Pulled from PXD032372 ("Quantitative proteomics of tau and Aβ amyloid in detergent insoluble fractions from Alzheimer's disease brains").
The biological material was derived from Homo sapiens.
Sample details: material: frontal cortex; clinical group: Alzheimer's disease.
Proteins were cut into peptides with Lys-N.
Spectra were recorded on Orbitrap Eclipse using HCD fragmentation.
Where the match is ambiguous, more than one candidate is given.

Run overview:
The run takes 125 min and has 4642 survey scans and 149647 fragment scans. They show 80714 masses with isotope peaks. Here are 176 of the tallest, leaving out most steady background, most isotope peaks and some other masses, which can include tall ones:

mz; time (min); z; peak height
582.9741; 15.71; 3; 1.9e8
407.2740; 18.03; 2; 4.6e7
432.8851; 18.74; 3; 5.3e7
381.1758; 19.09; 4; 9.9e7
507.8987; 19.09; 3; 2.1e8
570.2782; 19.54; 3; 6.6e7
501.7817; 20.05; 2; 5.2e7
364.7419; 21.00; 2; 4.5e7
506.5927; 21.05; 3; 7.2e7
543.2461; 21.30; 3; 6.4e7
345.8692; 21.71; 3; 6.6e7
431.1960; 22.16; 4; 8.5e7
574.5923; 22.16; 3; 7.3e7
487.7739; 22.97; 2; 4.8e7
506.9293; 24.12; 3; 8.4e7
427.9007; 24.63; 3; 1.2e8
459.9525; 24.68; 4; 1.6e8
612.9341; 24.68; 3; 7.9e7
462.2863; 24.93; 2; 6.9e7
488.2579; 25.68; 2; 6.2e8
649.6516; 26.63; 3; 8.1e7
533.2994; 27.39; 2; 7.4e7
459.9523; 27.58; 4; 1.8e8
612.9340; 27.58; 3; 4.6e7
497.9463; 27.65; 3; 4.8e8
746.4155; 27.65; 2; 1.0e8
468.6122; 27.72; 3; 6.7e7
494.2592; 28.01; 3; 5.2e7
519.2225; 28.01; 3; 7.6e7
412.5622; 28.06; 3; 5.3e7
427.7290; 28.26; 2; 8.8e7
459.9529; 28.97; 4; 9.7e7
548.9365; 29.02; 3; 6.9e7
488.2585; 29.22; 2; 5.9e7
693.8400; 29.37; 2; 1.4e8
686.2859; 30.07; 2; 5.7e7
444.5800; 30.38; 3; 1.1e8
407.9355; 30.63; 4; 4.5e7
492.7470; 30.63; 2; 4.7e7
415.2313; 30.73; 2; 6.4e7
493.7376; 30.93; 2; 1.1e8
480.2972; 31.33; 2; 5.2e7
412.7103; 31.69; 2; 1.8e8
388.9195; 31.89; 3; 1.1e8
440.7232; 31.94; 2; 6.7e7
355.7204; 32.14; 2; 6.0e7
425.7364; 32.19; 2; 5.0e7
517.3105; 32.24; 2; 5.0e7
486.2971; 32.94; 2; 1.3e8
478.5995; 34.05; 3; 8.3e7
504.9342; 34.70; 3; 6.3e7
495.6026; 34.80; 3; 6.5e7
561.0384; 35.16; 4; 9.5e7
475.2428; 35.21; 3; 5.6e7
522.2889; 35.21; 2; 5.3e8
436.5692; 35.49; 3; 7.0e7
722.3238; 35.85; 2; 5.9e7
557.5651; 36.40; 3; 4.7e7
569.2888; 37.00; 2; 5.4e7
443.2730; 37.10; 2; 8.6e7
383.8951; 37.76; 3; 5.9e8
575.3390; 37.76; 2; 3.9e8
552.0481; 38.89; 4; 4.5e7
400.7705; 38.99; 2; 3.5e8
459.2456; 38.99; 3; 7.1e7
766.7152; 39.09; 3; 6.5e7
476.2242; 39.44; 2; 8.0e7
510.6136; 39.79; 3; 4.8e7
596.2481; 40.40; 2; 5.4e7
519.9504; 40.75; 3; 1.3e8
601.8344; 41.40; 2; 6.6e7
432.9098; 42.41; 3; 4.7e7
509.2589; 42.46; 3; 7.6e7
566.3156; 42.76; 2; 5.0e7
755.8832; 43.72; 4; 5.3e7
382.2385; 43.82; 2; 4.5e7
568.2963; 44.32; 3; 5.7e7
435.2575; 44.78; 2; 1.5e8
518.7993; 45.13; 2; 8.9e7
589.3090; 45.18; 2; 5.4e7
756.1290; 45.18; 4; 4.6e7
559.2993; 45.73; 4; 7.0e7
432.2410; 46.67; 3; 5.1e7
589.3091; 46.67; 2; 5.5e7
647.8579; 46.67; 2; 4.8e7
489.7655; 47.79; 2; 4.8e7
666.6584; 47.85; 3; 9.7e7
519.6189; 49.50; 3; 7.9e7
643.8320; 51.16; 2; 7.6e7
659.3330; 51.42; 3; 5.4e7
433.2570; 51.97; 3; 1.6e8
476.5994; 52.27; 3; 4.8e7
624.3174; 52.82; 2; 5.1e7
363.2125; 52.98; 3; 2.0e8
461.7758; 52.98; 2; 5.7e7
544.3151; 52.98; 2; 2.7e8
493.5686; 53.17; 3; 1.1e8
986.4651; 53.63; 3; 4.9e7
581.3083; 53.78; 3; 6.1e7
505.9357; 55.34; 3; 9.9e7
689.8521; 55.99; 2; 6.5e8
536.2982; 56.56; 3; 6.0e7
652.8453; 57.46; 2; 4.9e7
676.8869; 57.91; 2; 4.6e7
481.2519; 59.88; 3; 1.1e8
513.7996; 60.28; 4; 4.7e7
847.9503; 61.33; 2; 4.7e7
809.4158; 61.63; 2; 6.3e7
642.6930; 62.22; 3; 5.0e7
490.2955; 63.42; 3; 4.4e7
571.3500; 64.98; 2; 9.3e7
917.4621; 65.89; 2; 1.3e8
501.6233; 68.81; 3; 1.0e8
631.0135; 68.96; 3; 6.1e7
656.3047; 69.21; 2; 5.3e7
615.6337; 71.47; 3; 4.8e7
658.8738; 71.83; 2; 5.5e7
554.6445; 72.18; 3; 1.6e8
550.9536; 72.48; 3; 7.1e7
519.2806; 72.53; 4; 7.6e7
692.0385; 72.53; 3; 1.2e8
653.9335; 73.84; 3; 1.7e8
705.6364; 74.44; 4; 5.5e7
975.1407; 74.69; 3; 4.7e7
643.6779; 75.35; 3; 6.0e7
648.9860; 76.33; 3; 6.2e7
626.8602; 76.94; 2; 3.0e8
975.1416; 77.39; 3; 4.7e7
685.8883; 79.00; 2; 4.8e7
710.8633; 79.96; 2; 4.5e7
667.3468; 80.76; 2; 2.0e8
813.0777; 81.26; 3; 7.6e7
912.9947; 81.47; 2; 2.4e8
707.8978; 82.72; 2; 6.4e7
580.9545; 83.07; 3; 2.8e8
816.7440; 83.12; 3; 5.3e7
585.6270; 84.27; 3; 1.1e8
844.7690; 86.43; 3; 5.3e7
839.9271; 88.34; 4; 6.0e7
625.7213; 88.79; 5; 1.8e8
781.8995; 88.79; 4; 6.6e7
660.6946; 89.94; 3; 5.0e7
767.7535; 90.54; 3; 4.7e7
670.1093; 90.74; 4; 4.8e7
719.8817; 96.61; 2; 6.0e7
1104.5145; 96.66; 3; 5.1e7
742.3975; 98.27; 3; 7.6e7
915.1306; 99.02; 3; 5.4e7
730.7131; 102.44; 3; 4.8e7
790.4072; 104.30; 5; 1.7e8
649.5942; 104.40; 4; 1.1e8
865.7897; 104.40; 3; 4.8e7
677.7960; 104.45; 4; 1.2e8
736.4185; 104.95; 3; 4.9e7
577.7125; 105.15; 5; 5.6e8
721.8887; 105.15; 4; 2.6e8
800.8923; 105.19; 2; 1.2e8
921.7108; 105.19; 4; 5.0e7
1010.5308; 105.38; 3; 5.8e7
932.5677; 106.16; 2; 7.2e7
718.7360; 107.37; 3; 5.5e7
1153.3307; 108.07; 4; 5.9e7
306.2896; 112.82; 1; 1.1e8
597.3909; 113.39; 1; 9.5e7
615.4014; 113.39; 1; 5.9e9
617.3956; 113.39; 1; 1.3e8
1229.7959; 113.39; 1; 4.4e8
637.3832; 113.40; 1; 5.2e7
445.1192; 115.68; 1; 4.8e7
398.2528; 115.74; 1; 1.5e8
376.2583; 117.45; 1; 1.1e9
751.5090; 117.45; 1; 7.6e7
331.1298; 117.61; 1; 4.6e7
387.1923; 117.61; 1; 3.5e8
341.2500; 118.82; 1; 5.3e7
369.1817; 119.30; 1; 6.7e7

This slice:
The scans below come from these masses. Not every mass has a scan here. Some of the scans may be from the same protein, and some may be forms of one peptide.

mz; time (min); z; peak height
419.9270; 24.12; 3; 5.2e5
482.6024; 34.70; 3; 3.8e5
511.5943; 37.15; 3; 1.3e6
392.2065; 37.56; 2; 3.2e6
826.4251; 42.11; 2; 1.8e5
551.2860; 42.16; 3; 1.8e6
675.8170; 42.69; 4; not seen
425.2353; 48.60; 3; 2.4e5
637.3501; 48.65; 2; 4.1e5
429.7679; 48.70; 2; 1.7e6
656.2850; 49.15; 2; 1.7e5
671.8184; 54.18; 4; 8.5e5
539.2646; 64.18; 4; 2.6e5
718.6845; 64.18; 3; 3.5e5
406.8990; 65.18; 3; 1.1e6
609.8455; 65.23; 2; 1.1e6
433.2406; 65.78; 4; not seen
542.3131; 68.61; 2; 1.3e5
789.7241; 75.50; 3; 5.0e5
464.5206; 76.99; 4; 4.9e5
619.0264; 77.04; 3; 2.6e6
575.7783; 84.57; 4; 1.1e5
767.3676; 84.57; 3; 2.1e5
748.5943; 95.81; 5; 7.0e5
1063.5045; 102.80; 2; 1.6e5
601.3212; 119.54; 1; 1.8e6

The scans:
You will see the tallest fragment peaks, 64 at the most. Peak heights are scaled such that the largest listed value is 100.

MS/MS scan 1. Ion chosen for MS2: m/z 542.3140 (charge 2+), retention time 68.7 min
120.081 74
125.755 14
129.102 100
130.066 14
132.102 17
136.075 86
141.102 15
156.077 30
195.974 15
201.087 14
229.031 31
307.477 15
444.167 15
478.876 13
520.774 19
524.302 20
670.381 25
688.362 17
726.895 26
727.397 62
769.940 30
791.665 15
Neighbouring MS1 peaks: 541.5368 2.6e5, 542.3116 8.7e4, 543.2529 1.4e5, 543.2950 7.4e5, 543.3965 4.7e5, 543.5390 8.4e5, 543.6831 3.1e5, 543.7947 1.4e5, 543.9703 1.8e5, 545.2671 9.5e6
Peptide: unidentified

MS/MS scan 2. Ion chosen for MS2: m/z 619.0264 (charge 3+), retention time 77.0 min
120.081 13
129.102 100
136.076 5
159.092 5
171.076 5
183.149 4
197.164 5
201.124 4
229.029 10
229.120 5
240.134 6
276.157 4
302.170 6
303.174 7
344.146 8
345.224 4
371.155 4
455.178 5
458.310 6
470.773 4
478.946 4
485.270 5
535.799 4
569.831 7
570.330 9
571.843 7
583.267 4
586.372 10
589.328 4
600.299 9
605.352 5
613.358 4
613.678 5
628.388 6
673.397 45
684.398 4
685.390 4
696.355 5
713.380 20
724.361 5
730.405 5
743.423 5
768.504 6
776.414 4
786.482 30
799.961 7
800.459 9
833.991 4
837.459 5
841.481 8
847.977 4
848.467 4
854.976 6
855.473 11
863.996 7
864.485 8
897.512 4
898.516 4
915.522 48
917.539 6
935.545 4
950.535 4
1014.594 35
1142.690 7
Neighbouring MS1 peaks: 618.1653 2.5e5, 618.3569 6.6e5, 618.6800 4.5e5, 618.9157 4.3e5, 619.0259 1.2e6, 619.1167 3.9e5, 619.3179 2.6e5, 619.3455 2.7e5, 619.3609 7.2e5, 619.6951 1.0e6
Peptide: KQLDDLKVELSQLRVA - confident
Protein: Large ribosomal subunit protein uL29 (RPL35, P42766)
Peak identities: 120.081 b2-H2O 2+ | 201.124 LS internal | 229.120 LD internal | 240.134 b2-NH3 | 344.146 LDD internal | 345.224 y3 | 458.310 y4 | 470.773 b8 2+ | 485.270 b4 | 571.843 y10 2+ | 583.267 b5-NH3 | 586.372 y5 | 600.299 b5 | 613.358 prec-NH3 3+ | 628.388 y11 2+ | 673.397 y6 | 685.390 a6 | 696.355 b6-NH3 | 713.380 b6 | 743.423 y13 2+ | 786.482 y7 | 799.961 y14 2+ | 800.459 y14 2+ iso1 | 833.991 b14 2+ | 841.481 b7 | 854.976 y15-H2O 2+ | 855.473 y15-NH3 2+ | 863.996 y15 2+ | 897.512 y8-H2O | 898.516 y8-NH3 | 915.522 y8 | 1014.594 y9 | 1142.690 y10

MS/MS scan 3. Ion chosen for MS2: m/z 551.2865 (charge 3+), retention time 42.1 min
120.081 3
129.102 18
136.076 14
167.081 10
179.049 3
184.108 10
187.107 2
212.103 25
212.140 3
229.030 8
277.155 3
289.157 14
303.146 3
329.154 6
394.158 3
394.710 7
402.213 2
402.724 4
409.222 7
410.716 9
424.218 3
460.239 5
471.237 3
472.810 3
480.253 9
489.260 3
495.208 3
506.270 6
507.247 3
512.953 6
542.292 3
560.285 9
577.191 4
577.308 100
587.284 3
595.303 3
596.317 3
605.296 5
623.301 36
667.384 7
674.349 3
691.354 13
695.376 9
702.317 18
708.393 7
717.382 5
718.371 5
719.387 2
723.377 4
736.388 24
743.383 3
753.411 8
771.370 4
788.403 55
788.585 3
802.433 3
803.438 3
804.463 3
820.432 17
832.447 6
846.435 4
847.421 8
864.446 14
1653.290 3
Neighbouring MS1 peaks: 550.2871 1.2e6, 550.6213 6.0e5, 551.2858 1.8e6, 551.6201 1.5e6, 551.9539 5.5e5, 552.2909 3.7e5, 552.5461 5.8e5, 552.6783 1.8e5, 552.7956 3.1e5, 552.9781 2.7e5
Peptide: KTTEYLQPNPAYRA - confident
Protein: Endophilin-A3 (SH3GL3, Q99963)
Peak identities: 136.076 immonium Y | 184.108 PN-CO internal | 212.103 PN internal | 212.140 b2-H2O | 277.155 YL internal | 289.157 y5 2+ | 303.146 b5-H2O 2+ | 394.158 TEY internal | 394.710 y7 2+ | 409.222 y3 | 424.218 b7-NH3 2+ | 460.239 b4 | 480.253 y4 | 495.208 TTEY internal | 507.247 TEYL internal | 560.285 y5-NH3 | 577.308 y5 | 605.296 b5-H2O | 623.301 b5 | 691.354 y6 | 708.393 a6 | 718.371 b6-H2O | 736.388 b6 | 771.370 y7-NH3 | 788.403 y7 | 846.435 b7-H2O | 847.421 b7-NH3 | 864.446 b7

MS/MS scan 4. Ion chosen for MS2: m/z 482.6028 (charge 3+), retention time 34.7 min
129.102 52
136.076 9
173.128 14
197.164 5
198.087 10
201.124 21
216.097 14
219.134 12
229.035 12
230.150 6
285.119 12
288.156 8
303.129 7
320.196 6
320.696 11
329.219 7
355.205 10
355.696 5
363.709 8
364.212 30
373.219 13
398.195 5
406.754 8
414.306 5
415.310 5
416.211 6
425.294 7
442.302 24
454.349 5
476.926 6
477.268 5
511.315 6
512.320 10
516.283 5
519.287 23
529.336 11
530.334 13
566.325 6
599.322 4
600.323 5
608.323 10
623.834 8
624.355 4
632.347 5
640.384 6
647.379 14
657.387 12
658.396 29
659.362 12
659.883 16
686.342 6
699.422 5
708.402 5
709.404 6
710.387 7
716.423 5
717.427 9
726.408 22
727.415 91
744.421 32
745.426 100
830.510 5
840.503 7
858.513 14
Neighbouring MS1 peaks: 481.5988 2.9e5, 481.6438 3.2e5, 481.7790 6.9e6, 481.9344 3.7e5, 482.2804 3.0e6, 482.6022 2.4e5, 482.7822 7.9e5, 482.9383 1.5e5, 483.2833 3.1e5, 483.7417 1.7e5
Peptide: KADIEEIKSGRLS - probable
Protein: Nucleobindin-2 (NUCB2, P80303)
Peak identities: 201.124 y2-H2O | 219.134 y2 | 476.926 prec-NH3 3+ | 519.287 y5 | 566.325 y10 2+ | 623.834 y11 2+ | 647.379 y6 | 659.362 y12 2+ | 686.342 b6
Likely also present: KTVISQSLS, 2+, precursor 481.78. Ions: 230.150 b2 | 329.219 b3 | 442.302 b4 | 529.336 b5 | 744.421 b7

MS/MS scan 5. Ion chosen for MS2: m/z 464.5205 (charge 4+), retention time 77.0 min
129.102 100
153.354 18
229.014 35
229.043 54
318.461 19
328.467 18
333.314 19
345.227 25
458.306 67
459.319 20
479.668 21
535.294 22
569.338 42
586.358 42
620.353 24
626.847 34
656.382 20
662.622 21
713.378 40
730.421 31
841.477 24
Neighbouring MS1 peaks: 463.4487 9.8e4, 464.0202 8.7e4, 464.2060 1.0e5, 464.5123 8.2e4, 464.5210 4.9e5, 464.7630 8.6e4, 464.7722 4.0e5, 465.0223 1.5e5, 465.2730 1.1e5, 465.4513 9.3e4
Same neutral mass as scan 2, at another charge and at about the same time. Shared peaks include scan 2's b6, b7, y3, y4 and y5.
Peptide: KQLDDLKVELSQLRVA - probable
Protein: Large ribosomal subunit protein uL29 (RPL35, P42766)
Peak identities: 345.227 y3 | 458.306 y4 | 535.294 b9 2+ | 569.338 y5-NH3 | 586.358 y5 | 626.847 b11-NH3 2+ | 656.382 y6-NH3 | 713.378 b6 | 841.477 b7

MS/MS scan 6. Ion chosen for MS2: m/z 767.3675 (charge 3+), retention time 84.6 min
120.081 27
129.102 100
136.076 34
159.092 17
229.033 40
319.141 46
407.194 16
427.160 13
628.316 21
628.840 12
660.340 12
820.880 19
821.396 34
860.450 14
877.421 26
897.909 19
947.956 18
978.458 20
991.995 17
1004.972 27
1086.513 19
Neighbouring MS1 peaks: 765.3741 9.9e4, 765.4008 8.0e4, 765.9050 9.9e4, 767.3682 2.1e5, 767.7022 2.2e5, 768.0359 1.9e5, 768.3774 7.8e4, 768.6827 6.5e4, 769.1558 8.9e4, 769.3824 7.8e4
Peptide: KYDVGGGERFDSLTDLVEHY - probable
Protein: Tyrosine-protein phosphatase non-receptor type 11 (PTPN11, Q06124)
Peak identities: 120.081 immonium F | 136.076 immonium Y | 319.141 y2 | 407.194 b3 | 660.340 y5 | 820.880 b15 2+ | 877.421 b16 2+ | 897.909 y16 2+ | 1004.972 y18 2+ | 1086.513 y19 2+

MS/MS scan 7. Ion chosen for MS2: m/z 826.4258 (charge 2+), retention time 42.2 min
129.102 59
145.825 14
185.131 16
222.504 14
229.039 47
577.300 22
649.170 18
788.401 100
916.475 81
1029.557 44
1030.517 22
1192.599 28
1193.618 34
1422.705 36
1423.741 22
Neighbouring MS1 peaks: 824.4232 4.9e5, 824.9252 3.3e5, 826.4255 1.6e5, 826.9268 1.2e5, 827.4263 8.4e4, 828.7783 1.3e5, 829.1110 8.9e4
Peptide: KTTEYLQPNPAYRA - probable
Protein: Endophilin-A3 (SH3GL3, Q99963)
Peak identities: 577.300 y5 | 788.401 y7 | 916.475 y8 | 1029.557 y9 | 1192.599 y10 | 1422.705 y12

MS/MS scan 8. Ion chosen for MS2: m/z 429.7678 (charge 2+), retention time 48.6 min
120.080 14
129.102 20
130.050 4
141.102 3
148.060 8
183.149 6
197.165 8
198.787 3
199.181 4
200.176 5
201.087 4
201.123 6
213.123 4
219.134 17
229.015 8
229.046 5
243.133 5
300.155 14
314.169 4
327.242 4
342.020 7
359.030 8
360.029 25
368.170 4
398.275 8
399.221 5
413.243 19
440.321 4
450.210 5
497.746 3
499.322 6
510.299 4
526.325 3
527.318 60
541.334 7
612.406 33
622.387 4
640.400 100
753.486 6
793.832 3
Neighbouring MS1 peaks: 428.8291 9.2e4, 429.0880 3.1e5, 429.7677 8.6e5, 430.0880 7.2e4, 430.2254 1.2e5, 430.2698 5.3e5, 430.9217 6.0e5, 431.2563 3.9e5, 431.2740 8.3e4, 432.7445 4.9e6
Peptide: KVVAEILS - confident
Protein: Endophilin-A3 (SH3GL3, Q99963)
Peak identities: 200.176 a2 | 201.087 AE internal | 201.123 y2-H2O | 219.134 y2 | 243.133 EI internal | 300.155 VAE internal | 314.169 AEI internal | 327.242 b3 | 398.275 b4 | 399.221 VVAE internal | 499.322 a5 | 527.318 b5 | 612.406 a6 | 622.387 b6-H2O | 640.400 b6 | 753.486 b7

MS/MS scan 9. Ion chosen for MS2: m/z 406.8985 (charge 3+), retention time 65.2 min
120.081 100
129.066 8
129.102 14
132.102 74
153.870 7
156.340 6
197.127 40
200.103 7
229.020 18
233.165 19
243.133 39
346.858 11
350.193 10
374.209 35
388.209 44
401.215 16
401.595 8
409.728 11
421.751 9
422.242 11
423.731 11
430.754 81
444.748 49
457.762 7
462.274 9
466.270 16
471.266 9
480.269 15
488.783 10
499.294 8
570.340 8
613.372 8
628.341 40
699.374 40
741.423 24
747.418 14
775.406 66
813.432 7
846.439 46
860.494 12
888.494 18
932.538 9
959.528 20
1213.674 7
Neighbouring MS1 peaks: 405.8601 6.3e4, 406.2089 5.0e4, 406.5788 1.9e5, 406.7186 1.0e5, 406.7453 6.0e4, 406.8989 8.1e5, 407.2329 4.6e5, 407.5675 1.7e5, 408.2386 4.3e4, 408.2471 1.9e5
Peptide: KRDVEFLAQL - confident
Protein: Phosphatidylinositol 5-phosphate 4-kinase type-2 beta (PIP4K2B, P78356)
Peak identities: 120.081 immonium F | 132.102 y1 | 200.103 AQ internal | 243.133 y2-NH3 | 388.209 b6 2+ | 444.748 b7 2+ | 471.266 b8-H2O 2+ | 480.269 b8 2+ | 499.294 b4 | 628.341 b5 | 747.418 a6 | 775.406 b6 | 860.494 a7 | 888.494 b7 | 959.528 b8

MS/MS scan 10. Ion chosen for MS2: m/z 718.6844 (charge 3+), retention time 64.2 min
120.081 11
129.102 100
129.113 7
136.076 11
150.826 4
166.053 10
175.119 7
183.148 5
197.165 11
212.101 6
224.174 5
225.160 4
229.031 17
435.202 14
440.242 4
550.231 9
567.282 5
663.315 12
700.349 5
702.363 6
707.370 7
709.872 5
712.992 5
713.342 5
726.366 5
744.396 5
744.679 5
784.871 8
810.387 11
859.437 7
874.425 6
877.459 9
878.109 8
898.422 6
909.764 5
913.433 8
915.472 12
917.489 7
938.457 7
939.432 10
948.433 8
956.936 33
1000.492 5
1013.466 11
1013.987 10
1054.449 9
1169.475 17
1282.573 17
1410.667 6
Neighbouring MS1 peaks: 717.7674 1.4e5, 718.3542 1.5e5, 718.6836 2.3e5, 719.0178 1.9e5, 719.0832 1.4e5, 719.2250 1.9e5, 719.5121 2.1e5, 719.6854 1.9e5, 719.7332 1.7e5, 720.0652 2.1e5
Peptide: KISGAEGTKLDDEFLDMER - confident
Protein: Endophilin-A3 (SH3GL3, Q99963)
Peak identities: 120.081 immonium F | 129.113 immonium R | 175.119 y1 | 224.174 b2-H2O | 225.160 b2-NH3 | 435.202 y3 | 440.242 b5-NH3 | 550.231 y4 | 663.315 y5 | 726.366 b8-H2O | 744.396 b8 | 784.871 y13 2+ | 810.387 y6 | 913.433 y16 2+ | 939.432 y7 | 948.433 y17-NH3 2+ | 956.936 y17 2+ | 1013.466 y18 2+ | 1054.449 y8 | 1169.475 y9 | 1282.573 y10 | 1410.667 y11

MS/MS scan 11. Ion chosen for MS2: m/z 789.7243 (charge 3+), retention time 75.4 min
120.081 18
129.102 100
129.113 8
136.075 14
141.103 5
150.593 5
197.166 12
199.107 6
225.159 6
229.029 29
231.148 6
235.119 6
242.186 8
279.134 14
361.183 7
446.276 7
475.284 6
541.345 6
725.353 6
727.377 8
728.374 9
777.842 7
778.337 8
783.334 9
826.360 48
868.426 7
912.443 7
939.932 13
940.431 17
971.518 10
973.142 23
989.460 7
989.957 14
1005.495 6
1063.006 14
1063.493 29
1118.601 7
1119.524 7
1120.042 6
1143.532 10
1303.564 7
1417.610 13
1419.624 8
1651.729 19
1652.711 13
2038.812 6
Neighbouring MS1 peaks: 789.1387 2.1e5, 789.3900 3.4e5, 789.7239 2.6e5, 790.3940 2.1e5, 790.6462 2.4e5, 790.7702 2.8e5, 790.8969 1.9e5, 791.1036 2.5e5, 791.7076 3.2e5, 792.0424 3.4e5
Peptide: KIFVGGIPHNC[+57.0215]GETELREYF as its M+1 isotope - confident
Protein: DAZ-associated protein 1 (DAZAP1, Q96EP5)
Peak identities: 120.081 immonium F | 129.113 immonium R | 136.075 immonium Y | 225.159 b2-NH3 | 242.186 b2 | 475.284 b9 2+ | 727.377 y5 | 728.374 y5 iso1 | 777.842 y12 2+ | 778.337 y12 2+ iso1 | 826.360 y13 2+ | 868.426 b16-NH3 2+ | 939.932 y16 2+ | 940.431 y7-NH3 | 989.460 y17 2+ | 989.957 y17 2+ iso1 | 1063.006 y18 2+ | 1119.524 y19 2+ | 1143.532 y9 | 1303.564 y10 | 1417.610 y11 | 1651.729 y13

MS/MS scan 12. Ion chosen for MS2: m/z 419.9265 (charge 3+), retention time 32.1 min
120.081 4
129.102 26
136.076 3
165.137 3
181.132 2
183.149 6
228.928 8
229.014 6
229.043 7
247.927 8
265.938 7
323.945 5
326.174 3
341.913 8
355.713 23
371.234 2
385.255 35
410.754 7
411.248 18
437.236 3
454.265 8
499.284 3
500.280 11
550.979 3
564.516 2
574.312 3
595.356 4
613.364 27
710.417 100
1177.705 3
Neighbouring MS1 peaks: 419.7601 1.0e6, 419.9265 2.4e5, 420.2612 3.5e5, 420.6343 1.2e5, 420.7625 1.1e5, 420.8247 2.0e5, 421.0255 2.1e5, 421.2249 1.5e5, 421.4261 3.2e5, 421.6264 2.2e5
Peptide: KKYKPLDLRP - confident
Protein: Large ribosomal subunit protein uL29 (RPL35, P42766)
Peak identities: 129.102 b2 2+ | 136.076 immonium Y | 355.713 y6 2+ | 371.234 b6-NH3 2+ | 385.255 y3 | 410.754 y7-H2O 2+ | 411.248 y7-NH3 2+ | 454.265 KPLD internal | 500.280 y4 | 595.356 y5-H2O | 613.364 y5 | 710.417 y6

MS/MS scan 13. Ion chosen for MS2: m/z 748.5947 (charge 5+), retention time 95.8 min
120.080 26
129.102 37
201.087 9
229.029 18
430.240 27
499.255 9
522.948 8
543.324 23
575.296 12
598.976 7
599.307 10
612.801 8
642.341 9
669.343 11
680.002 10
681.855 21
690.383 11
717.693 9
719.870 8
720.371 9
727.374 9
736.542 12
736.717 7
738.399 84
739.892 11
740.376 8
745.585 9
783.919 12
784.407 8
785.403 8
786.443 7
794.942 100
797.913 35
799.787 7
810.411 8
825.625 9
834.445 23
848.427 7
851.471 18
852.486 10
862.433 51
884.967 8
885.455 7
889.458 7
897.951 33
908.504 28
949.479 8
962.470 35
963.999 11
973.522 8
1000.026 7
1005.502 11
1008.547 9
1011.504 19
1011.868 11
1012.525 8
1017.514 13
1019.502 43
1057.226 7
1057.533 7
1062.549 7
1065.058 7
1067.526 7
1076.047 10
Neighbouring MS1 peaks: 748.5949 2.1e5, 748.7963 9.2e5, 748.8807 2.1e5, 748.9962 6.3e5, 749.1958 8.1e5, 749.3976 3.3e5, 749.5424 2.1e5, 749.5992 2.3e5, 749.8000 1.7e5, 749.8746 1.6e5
Peptide: [+42.0106]-TSRRWFHPNITGVEAENLLLTRGVDGSFLARPS - confident
Protein: Tyrosine-protein phosphatase non-receptor type 11 (PTPN11, Q06124)
Peak identities: 120.080 immonium F | 201.087 EA internal | 430.240 y4 | 499.255 b12 3+ | 543.324 y5 | 575.296 b14 3+ | 598.976 b15 3+ | 599.307 b15 3+ iso1 | 612.801 b9 2+ | 669.343 b10 2+ | 680.002 b17 3+ | 681.855 y13 2+ | 690.383 y6 | 717.693 b18 3+ | 719.870 b11 2+ | 720.371 b11 2+ iso1 | 738.399 y14 2+ | 794.942 y15 2+ | 797.913 b13 2+ | 834.445 y8 | 851.471 y16 2+ | 862.433 b14 2+ | 897.951 b15 2+ | 908.504 y17 2+ | 949.479 y9 | 962.470 b16 2+ | 1000.026 y19-NH3 2+ | 1008.547 y19 2+ | 1019.502 b17 2+ | 1067.526 b18-NH3 2+ | 1076.047 b18 2+

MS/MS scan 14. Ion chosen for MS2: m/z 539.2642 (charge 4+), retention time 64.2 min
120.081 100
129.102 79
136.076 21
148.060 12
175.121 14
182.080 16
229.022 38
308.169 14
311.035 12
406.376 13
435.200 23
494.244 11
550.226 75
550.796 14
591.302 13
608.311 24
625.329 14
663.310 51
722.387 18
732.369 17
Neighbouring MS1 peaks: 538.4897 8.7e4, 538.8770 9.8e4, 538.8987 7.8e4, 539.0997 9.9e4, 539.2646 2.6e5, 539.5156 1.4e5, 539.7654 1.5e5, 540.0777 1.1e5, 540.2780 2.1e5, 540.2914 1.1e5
The same neutral mass as scan 10, in a different charge state and at about the same time. Recurring here: that scan's y1, y3, y4 and y5.
Peptide: KISGAEGTKLDDEFLDMER - probable
Protein: Endophilin-A3 (SH3GL3, Q99963)
Peak identities: 120.081 immonium F | 175.121 y1 | 435.200 y3 | 550.226 y4 | 550.796 b11 2+ | 608.311 b12 2+ | 625.329 b7-H2O | 663.310 y5

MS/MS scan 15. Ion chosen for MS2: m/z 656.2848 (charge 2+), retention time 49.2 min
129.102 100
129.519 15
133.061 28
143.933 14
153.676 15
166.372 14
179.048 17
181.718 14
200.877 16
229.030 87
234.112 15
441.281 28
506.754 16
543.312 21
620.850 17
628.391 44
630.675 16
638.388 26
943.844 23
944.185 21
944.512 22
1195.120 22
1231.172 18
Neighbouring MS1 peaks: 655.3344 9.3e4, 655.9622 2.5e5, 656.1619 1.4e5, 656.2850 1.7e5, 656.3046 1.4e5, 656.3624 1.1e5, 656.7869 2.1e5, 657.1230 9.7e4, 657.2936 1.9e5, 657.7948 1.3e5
Peptide: unassigned

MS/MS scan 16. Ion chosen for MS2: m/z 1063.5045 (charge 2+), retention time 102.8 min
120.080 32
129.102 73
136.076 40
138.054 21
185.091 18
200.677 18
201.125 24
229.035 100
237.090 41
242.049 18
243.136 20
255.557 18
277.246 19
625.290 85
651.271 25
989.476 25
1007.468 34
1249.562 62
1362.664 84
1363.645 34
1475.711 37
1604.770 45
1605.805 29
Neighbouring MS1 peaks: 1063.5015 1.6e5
Peptide: KELGEDSTFGNALIEVGESM - probable
Protein: Endophilin-A3 (SH3GL3, Q99963)
Peak identities: 120.080 immonium F | 237.090 y2 | 243.136 EL internal | 625.290 b12 2+ | 651.271 y6 | 989.476 b9-H2O | 1007.468 b9 | 1249.562 b12 | 1362.664 b13 | 1475.711 b14 | 1604.770 b15

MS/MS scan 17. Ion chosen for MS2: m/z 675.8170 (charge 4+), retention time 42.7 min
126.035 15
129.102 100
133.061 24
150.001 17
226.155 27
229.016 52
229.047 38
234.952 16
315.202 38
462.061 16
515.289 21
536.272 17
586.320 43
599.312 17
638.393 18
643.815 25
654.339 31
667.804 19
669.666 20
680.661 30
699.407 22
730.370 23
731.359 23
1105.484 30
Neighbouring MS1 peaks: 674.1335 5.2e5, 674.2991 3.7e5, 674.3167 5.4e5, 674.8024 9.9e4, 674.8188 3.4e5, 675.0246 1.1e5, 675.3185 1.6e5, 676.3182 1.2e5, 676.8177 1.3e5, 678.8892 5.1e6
Peptide: KKAAAPAPEEEM[+15.9949]DEC[+57.0215]EQALAAEPKA - probable
Protein: Elongation factor 1-gamma (EEF1G, P26641)
Peak identities: 129.102 b2 2+ | 315.202 y3 | 515.289 y5 | 586.320 y6 | 638.393 b7 | 699.407 y7

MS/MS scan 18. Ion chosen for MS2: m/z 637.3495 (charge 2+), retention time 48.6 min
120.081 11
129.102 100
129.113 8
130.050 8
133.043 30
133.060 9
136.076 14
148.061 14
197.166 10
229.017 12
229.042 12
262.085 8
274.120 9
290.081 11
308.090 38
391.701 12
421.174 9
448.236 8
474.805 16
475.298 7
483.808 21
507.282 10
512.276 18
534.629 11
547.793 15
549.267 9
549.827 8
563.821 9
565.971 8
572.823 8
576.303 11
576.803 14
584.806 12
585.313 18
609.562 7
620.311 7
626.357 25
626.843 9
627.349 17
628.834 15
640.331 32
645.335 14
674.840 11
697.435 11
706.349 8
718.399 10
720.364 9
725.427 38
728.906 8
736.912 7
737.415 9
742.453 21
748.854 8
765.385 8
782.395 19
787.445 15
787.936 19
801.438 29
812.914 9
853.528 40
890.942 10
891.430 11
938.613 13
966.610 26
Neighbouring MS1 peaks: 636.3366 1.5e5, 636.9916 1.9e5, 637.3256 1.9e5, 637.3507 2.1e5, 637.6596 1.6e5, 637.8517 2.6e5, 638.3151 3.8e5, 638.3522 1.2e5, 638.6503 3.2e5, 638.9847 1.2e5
Peptide: RAVLGEVKLC[+57.0215]E - confident
Protein: Elongation factor 1-gamma (EEF1G, P26641)
Peak identities: 129.113 a1 | 130.050 y1-H2O | 133.043 immonium C(cam) | 148.061 y1 | 290.081 y2-H2O | 308.090 y2 | 421.174 y3 | 474.805 b9-H2O 2+ | 475.298 b9-NH3 2+ | 483.808 b9 2+ | 549.267 y4 | 563.821 b10 2+ | 626.357 b6 | 628.834 prec-NH3 2+ | 697.435 a7 | 725.427 b7 | 853.528 b8 | 938.613 a9 | 966.610 b9

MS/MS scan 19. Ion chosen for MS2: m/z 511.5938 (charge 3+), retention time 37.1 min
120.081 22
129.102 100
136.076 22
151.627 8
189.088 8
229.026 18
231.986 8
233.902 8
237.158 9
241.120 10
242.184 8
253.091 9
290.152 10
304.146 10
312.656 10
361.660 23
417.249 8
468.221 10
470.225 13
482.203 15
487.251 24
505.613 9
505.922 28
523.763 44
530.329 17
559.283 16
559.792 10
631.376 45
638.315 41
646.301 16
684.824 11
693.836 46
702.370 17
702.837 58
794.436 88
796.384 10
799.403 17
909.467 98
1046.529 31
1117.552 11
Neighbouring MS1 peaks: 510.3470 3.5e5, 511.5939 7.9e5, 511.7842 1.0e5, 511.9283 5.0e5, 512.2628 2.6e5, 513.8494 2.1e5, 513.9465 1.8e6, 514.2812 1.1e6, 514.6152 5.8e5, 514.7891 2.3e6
Peptide: KESAAHDYTLREL - confident
Protein: Tyrosine-protein phosphatase non-receptor type 11 (PTPN11, Q06124)
Peak identities: 136.076 immonium Y | 241.120 b2-NH3 | 253.091 HD internal | 304.146 b6-NH3 2+ | 312.656 b6 2+ | 361.660 b7-NH3 2+ | 417.249 y3 | 470.225 b5-NH3 | 487.251 b5 | 505.922 prec-NH3 3+ | 523.763 y8 2+ | 530.329 y4 | 559.283 y9 2+ | 631.376 y5 | 638.315 y11 2+ | 693.836 y12-H2O 2+ | 702.837 y12 2+ | 794.436 y6 | 909.467 y7 | 1046.529 y8 | 1117.552 y9

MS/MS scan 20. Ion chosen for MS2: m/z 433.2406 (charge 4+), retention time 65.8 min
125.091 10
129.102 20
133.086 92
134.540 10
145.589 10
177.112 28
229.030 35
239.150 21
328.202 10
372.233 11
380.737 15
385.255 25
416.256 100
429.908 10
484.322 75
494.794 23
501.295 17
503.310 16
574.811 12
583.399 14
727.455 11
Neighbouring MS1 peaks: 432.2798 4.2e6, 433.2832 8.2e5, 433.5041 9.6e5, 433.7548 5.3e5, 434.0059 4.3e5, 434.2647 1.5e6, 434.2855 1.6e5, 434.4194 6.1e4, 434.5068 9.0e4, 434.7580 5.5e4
Peptide: not identified

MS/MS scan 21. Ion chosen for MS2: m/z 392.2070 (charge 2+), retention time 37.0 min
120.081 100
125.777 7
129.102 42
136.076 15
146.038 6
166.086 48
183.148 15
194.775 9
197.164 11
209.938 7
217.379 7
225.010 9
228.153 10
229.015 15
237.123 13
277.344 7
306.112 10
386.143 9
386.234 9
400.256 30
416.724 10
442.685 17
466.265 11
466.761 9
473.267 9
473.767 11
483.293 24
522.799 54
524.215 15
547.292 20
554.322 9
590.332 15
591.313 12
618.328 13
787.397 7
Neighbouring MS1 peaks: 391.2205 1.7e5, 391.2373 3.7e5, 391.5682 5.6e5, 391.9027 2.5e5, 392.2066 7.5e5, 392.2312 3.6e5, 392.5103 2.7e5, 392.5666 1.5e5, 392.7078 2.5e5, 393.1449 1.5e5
Peptide: no confident match

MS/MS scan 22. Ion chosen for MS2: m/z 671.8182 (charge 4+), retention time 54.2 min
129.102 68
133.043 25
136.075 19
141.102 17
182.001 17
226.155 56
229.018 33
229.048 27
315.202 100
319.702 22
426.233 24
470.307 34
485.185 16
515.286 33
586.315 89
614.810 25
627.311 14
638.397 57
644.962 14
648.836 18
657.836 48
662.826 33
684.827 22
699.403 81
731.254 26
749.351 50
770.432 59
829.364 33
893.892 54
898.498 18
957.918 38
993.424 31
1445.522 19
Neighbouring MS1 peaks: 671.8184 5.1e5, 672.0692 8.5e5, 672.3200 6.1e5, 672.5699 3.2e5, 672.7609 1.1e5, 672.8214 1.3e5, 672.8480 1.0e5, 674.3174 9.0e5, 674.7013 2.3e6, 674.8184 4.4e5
Compared with scan 17, this peptide measures about 16.00 Da lighter. The peaks in common include that scan's b2 2+, b7, y3, y5, y6 and y7.
Peptide: KKAAAPAPEEEMDEC[+57.0215]EQALAAEPKA - confident
Protein: Elongation factor 1-gamma (EEF1G, P26641)
Peak identities: 129.102 b2 2+ | 133.043 immonium C(cam) | 226.155 PK internal | 315.202 y3 | 319.702 b7 2+ | 426.233 y4-H2O | 470.307 b5 | 485.185 PEEE internal | 515.286 y5 | 586.315 y6 | 627.311 b12 2+ | 638.397 b7 | 684.827 b13 2+ | 699.403 y7 | 731.254 PEEEMD internal | 749.351 b14 2+ | 770.432 y8 | 829.364 b15 2+ | 893.892 b16 2+ | 898.498 y9 | 957.918 b17 2+ | 993.424 b18 2+

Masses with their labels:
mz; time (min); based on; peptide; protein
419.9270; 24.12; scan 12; KKYKPLDLRP; RPL35
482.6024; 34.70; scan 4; KADIEEIKSGRLS; NUCB2
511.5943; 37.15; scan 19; KESAAHDYTLREL; PTPN11
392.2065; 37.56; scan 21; unlabelled; -
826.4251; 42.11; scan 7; KTTEYLQPNPAYRA; SH3GL3
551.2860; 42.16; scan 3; KTTEYLQPNPAYRA; SH3GL3
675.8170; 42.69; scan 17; KKAAAPAPEEEM[+15.9949]DEC[+57.0215]EQALAAEPKA; EEF1G
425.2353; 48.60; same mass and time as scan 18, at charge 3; RAVLGEVKLC[+57.0215]E; EEF1G
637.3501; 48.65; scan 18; RAVLGEVKLC[+57.0215]E; EEF1G
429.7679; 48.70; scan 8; KVVAEILS; SH3GL3
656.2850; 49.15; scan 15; unlabelled; -
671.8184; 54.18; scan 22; KKAAAPAPEEEMDEC[+57.0215]EQALAAEPKA; EEF1G
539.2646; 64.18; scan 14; KISGAEGTKLDDEFLDMER; SH3GL3
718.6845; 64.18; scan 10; KISGAEGTKLDDEFLDMER; SH3GL3
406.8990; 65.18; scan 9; KRDVEFLAQL; PIP4K2B
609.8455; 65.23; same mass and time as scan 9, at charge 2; KRDVEFLAQL; PIP4K2B
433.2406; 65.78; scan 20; unlabelled; -
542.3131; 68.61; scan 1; unlabelled; -
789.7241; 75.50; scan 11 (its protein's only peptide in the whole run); KIFVGGIPHNC[+57.0215]GETELREYF as its M+1 isotope; DAZAP1 (rests on one peptide)
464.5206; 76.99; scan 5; KQLDDLKVELSQLRVA; RPL35
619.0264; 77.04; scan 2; KQLDDLKVELSQLRVA; RPL35
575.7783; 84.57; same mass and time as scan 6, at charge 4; KYDVGGGERFDSLTDLVEHY; PTPN11
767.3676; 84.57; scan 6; KYDVGGGERFDSLTDLVEHY; PTPN11
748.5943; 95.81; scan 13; [+42.0106]-TSRRWFHPNITGVEAENLLLTRGVDGSFLARPS; PTPN11
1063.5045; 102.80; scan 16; KELGEDSTFGNALIEVGESM; SH3GL3
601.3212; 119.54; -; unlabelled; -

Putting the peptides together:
- Scans 2, 5 and 12: 2 peptides of Large ribosomal subunit protein uL29 (RPL35, P42766). These scans cover residues 19-34 and 76-85 of its 123 residues.
- Scans 3, 7, 8, 10, 14 and 16: 4 peptides of Endophilin-A3 (SH3GL3, Q99963). These scans cover residues 20-38, 45-66 and 102-121 of its 347 residues.
- Scans 6, 13 and 19: 3 peptides of Tyrosine-protein phosphatase non-receptor type 11 (PTPN11, Q06124). These scans cover residues 2-34, 178-197 and 389-401 of its 593 residues.
- Scans 17, 18 and 22: 2 peptides of Elongation factor 1-gamma (EEF1G, P26641). These scans cover residues 201-211 and 252-276 of its 437 residues.